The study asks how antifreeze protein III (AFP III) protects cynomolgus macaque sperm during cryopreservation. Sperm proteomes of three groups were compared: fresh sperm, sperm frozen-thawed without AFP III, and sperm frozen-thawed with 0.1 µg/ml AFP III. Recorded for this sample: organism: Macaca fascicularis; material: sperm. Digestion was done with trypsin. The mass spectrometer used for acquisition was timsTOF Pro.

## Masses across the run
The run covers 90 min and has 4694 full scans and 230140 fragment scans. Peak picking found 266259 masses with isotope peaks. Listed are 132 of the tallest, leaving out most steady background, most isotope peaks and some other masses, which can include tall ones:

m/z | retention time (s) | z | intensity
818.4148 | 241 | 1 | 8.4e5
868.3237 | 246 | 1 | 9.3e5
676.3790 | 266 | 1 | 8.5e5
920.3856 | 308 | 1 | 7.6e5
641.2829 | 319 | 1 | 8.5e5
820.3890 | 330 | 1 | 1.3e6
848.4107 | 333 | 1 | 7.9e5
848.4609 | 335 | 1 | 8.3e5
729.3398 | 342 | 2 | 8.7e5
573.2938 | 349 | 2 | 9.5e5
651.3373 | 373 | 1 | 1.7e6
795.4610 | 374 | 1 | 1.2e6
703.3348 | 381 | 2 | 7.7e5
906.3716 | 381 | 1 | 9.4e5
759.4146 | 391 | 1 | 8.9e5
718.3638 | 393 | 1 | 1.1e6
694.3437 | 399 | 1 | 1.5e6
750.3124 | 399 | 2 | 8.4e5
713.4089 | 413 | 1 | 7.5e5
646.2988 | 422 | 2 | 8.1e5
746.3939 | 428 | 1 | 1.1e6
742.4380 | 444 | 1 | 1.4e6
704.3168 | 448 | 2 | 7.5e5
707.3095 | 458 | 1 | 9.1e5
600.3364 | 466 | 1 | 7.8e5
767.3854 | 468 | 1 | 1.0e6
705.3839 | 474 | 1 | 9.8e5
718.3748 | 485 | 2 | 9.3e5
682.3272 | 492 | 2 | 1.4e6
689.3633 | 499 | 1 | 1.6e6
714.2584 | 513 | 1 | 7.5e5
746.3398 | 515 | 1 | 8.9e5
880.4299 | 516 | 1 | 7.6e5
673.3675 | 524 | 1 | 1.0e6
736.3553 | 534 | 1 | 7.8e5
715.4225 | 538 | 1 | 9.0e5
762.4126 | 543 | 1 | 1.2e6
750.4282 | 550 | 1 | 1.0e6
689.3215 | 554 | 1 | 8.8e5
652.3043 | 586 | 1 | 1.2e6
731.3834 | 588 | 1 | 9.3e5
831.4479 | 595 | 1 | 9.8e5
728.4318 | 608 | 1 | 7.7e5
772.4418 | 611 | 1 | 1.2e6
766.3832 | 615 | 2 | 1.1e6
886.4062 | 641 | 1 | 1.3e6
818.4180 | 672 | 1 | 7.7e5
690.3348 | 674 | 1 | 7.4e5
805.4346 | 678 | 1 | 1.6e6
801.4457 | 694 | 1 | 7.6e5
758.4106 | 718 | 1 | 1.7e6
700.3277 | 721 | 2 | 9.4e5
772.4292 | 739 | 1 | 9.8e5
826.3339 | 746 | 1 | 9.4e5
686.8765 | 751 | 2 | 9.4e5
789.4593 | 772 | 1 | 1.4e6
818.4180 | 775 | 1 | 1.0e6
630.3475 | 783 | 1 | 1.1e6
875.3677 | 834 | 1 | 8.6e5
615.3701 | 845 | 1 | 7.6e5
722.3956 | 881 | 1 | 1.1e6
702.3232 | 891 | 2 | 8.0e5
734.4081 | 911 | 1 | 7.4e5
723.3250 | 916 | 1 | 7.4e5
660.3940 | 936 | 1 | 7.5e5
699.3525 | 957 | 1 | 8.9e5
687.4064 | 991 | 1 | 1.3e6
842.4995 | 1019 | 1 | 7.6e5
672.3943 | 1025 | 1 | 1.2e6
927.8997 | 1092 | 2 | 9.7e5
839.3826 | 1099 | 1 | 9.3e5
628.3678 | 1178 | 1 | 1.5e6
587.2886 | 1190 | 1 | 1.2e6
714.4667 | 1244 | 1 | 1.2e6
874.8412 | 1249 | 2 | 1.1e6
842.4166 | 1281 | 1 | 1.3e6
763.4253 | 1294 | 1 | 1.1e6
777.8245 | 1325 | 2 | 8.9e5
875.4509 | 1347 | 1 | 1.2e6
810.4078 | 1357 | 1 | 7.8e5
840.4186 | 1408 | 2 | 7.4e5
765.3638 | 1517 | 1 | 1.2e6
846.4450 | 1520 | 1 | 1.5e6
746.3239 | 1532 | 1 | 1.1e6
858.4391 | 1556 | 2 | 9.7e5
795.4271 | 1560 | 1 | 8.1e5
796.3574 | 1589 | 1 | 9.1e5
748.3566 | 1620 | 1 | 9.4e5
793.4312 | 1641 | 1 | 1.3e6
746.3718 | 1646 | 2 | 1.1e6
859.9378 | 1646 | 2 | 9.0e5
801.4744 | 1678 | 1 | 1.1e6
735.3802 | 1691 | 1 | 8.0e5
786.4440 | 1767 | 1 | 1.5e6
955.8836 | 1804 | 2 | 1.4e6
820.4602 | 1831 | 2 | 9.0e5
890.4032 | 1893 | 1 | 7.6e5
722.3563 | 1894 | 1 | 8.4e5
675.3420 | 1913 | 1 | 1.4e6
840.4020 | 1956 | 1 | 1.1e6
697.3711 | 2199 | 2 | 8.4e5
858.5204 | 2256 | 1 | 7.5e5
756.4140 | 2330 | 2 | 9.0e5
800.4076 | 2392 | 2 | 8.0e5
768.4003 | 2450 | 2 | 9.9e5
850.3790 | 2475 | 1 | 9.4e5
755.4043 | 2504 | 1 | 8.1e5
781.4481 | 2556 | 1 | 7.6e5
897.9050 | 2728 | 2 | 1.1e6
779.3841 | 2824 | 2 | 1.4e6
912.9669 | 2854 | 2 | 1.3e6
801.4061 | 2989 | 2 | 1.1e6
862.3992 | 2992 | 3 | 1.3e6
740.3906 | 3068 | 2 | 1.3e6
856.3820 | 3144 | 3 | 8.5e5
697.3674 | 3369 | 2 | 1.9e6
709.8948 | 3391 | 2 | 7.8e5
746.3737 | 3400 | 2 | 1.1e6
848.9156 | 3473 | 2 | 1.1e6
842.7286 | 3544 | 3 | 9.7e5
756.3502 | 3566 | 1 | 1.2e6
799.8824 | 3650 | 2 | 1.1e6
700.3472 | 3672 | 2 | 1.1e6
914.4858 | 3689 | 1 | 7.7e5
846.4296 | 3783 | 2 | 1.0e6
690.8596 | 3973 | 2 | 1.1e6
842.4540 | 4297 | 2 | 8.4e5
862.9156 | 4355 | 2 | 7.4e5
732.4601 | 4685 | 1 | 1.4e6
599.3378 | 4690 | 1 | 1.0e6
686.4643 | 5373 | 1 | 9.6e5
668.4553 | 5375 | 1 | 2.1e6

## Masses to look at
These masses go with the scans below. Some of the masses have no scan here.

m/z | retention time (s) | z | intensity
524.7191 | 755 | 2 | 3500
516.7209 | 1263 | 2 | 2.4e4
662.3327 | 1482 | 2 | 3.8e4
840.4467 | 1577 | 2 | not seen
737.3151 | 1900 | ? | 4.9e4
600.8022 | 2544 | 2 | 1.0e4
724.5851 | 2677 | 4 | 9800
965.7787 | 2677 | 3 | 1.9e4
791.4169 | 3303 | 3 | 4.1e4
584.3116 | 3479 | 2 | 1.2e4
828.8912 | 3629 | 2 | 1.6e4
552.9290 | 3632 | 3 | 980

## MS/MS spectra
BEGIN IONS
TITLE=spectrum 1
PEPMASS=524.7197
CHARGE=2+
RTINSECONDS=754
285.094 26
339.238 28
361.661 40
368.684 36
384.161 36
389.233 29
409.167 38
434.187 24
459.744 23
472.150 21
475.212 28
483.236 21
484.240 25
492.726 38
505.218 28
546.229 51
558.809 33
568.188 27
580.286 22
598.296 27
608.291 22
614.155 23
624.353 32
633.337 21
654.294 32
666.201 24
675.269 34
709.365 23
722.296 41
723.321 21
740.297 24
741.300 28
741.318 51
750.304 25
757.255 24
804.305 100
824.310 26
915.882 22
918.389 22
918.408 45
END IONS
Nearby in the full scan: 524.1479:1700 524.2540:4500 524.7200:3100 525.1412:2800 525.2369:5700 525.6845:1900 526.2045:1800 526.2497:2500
Candidates, best first:
  MLEEHM(+15.99)DK | confident, 98%
Assigned peaks: 409.167 (y3), 492.726 (prec-CH4SO++), 546.229 (y4), 675.269 (y5), 804.305 (y6)

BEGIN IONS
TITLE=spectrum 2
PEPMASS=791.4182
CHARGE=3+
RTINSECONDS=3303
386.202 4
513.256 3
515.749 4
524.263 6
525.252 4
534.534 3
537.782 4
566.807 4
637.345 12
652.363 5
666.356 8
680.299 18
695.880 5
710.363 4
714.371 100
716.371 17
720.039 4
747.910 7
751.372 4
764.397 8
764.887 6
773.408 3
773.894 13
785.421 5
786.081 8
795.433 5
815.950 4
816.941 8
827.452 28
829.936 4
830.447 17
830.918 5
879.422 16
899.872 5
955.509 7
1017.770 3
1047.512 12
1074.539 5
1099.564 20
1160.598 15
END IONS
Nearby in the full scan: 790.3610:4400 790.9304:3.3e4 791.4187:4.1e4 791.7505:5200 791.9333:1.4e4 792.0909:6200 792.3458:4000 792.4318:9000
Candidates, best first:
  AKPGSFYQPALLGSQIPEEALR | probable, 90%
Assigned peaks: 386.202 (internal-LGSQ), 513.256 (y9-NH3++), 515.749 (b10-NH3++), 524.263 (b10++), 637.345 (b12++), 680.299 (internal-PGSFYQ), 714.371 (y6), 751.372 (b7), 764.397 (b15-H2O++), 764.887 (b15-NH3++), 773.408 (b15++), 785.421 (prec-H2O+++), 827.452 (y7), 829.936 (b16++), 879.422 (b8), 955.509 (y8), 1047.512 (b10), 1099.564 (y10), 1160.598 (b11)

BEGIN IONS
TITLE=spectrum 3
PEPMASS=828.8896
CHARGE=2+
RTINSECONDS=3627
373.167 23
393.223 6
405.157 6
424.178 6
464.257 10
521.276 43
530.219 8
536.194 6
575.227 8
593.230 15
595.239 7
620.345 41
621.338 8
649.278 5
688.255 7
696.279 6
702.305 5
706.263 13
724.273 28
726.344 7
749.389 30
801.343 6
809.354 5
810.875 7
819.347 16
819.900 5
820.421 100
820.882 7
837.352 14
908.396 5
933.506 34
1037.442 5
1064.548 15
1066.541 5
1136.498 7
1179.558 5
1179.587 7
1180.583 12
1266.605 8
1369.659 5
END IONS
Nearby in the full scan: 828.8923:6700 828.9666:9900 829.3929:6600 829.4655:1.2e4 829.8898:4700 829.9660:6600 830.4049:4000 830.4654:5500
Candidates, best first:
  STTTSDMIAEVGAAFR | confident, 99%
Assigned peaks: 373.167 (b4-H2O), 393.223 (y3), 405.157 (internal-TTSD), 464.257 (y4), 521.276 (y5), 575.227 (b6-H2O), 593.230 (b6), 620.345 (y6), 696.279 (a7), 706.263 (b7-H2O), 724.273 (b7), 726.344 (y14-NH3++), 749.389 (y7), 819.347 (b8-H2O), 819.900 (prec-H2O++), 820.421 (y8), 837.352 (b8), 908.396 (b9), 933.506 (y9), 1037.442 (b10), 1064.548 (y10), 1136.498 (b11), 1179.587 (y11), 1266.605 (y12)

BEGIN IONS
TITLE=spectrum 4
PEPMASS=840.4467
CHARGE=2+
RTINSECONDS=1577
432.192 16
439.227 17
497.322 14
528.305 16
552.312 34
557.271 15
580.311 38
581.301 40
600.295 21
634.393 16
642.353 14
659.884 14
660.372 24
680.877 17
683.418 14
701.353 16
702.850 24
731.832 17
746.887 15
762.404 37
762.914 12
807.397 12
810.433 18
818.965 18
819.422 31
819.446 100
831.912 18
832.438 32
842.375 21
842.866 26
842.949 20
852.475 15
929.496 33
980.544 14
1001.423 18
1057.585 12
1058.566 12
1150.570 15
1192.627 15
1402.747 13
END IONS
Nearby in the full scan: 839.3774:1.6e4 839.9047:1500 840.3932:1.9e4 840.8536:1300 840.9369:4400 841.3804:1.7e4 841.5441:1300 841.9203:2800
Candidates, best first: no confident match

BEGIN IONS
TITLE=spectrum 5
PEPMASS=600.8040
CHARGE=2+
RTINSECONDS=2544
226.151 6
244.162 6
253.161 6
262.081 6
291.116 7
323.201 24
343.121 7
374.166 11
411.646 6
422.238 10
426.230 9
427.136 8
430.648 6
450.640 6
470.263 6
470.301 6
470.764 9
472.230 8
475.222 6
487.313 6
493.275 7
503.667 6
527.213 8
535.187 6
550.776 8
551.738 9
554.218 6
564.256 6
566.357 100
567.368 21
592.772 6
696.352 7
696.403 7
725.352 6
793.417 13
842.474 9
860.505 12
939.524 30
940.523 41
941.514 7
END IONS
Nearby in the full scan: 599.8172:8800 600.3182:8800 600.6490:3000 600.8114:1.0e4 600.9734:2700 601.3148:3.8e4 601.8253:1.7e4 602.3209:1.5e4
Candidates, best first:
  TC(+57.02)PFEPPKPK | possible, 60%
Assigned peaks: 226.151 (y2-H2O), 244.162 (y2), 262.081 (b2), 323.201 (internal-PPK), 374.166 (internal-PFE), 470.263 (y8++), 566.357 (y5), 842.474 (y7), 939.524 (y8)

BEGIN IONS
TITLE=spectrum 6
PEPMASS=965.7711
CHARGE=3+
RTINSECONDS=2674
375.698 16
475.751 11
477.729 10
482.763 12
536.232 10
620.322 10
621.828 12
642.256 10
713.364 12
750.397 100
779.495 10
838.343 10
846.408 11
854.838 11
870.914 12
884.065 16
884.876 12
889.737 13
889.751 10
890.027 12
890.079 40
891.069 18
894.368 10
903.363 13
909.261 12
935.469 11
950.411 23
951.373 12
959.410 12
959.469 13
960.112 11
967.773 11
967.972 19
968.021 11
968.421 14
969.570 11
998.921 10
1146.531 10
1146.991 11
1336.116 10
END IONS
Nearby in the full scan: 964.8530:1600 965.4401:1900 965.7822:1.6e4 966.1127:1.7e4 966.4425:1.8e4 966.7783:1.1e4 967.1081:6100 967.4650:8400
Candidates, best first:
  LDPYDSSEDDKEYVGFATLPNQVHR | possible, 60%
Assigned peaks: 375.698 (y6++), 482.763 (y8++), 620.322 (y11++), 750.397 (y6), 889.737 (y23+++), 890.079 (y23+++ M+1), 1146.531 (y20++)

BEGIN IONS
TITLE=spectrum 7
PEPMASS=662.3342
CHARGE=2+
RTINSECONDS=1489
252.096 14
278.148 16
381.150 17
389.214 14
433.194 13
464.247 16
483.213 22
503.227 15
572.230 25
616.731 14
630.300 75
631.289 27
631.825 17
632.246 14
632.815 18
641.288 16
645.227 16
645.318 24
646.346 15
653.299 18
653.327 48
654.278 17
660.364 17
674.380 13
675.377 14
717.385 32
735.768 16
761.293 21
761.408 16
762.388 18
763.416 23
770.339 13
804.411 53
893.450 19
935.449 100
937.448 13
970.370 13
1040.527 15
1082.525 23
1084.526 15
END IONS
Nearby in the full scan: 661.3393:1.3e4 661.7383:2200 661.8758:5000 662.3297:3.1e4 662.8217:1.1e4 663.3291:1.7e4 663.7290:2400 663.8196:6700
Candidates, best first:
  QLFMSGVNK(+43.01)EK | possible, 60%
  QLFMSGVNKEK(+43.01) | unlikely, 25%
The peaks do not settle the modification site.
Assigned peaks (best match): 389.214 (b3), 503.227 (b4-NH3), 653.327 (prec-H2O++), 660.364 (y5), 717.385 (y6), 804.411 (y7), 935.449 (y8), 1082.525 (y9)

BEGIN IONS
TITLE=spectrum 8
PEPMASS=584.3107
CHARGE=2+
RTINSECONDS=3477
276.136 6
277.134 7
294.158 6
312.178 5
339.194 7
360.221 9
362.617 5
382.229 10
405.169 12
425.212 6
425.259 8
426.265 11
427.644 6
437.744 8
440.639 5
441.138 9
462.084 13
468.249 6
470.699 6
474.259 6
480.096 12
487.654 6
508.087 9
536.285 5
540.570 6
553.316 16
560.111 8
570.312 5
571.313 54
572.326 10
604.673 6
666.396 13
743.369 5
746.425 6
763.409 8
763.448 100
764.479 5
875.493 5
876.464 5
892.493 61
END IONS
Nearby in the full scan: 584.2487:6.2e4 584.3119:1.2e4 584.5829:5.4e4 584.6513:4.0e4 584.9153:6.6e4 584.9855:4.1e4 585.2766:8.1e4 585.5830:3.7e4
Candidates, best first:
  FQEPIQLHR | confident, 99%
Assigned peaks: 276.136 (b2), 312.178 (y2), 382.229 (y6++), 405.169 (b3), 425.259 (y3), 437.744 (y7-H2O++), 536.285 (y4-NH3), 553.316 (y4), 666.396 (y5), 743.369 (b6), 746.425 (y6-NH3), 763.448 (y6), 892.493 (y7)

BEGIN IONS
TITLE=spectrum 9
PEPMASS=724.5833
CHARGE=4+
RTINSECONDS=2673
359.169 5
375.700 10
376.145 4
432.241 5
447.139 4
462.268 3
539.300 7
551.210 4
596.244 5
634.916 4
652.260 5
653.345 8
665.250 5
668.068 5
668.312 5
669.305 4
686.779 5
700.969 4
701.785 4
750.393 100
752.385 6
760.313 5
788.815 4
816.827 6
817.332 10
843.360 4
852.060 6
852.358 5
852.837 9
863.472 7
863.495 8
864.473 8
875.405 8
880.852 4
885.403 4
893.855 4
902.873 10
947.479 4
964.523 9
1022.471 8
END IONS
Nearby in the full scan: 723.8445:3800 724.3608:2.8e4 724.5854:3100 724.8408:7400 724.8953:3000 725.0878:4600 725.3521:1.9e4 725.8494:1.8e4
Candidates, best first:
  LDPYDSSEDDKEYVGFATLPNQVHR | possible, 60%
Assigned peaks: 375.700 (y6++), 376.145 (internal-DPY), 432.241 (y7++), 539.300 (y4), 653.345 (y5), 750.393 (y6), 760.313 (b7-H2O), 863.472 (y7), 864.473 (y7 M+1), 964.523 (y8)

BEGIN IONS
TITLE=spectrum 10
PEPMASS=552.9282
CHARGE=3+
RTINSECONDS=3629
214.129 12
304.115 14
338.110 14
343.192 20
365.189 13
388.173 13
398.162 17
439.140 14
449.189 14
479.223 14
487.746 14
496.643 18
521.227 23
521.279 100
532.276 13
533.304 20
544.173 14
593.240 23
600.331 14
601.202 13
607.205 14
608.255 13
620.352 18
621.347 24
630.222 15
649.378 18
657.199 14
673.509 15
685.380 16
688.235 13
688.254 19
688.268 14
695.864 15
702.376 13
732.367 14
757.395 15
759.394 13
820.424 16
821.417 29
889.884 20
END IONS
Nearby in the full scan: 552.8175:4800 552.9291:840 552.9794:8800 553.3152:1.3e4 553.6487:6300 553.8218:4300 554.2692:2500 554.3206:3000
The same neutral mass as scan 3, in a different charge state and at about the same time. Recurring here: that scan's b6, y5, y6 and y8.
Candidates, best first:
  STTTSDMIAEVGAAFR | probable, 90%
Assigned peaks: 304.115 (internal-TSD), 521.279 (y5), 593.240 (b6), 620.352 (y6), 732.367 (y7-NH3), 820.424 (y8)

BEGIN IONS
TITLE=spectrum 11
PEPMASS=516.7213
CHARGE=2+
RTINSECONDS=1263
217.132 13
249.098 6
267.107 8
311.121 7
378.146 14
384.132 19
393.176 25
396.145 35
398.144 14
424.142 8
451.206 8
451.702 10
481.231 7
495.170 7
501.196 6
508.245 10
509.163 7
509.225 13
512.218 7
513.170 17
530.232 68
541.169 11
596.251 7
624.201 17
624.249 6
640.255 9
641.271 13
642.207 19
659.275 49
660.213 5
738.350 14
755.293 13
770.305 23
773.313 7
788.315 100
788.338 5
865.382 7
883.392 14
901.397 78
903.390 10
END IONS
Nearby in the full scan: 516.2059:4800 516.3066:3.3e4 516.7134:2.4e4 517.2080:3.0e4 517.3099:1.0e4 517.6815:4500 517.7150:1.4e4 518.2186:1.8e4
Compared with scan 1, this peptide measures about 16.00 Da lighter. Shifted by that mass: scan 1's y3 to 393.176, y4 to 530.232, y5 to 659.275, y6 to 788.315.
Candidates, best first:
  MLEEHMDK | confident, 99%
Assigned peaks: 217.132 (a2), 249.098 (internal-EH-H2O), 267.107 (internal-EH), 384.132 (internal-HMD), 393.176 (y3), 396.145 (internal-EEH), 398.144 (internal-EHM), 451.206 (y7++), 512.218 (y4-H2O), 513.170 (internal-EHMD), 530.232 (y4), 641.271 (y5-H2O), 659.275 (y5), 770.305 (y6-H2O), 788.315 (y6), 883.392 (y7-H2O), 901.397 (y7)

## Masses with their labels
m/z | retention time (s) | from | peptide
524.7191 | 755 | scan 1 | MLEEHM(+15.99)DK
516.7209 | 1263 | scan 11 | MLEEHMDK
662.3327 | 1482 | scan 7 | QLFMSGVNK(+43.01)EK (site uncertain)
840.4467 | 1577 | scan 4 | unknown
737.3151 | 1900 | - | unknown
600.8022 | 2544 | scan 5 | TC(+57.02)PFEPPKPK (uncertain)
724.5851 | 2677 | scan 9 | LDPYDSSEDDKEYVGFATLPNQVHR (uncertain)
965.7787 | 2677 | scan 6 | LDPYDSSEDDKEYVGFATLPNQVHR (uncertain)
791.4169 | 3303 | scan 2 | AKPGSFYQPALLGSQIPEEALR
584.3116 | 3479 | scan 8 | FQEPIQLHR
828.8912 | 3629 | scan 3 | STTTSDMIAEVGAAFR
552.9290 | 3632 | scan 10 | STTTSDMIAEVGAAFR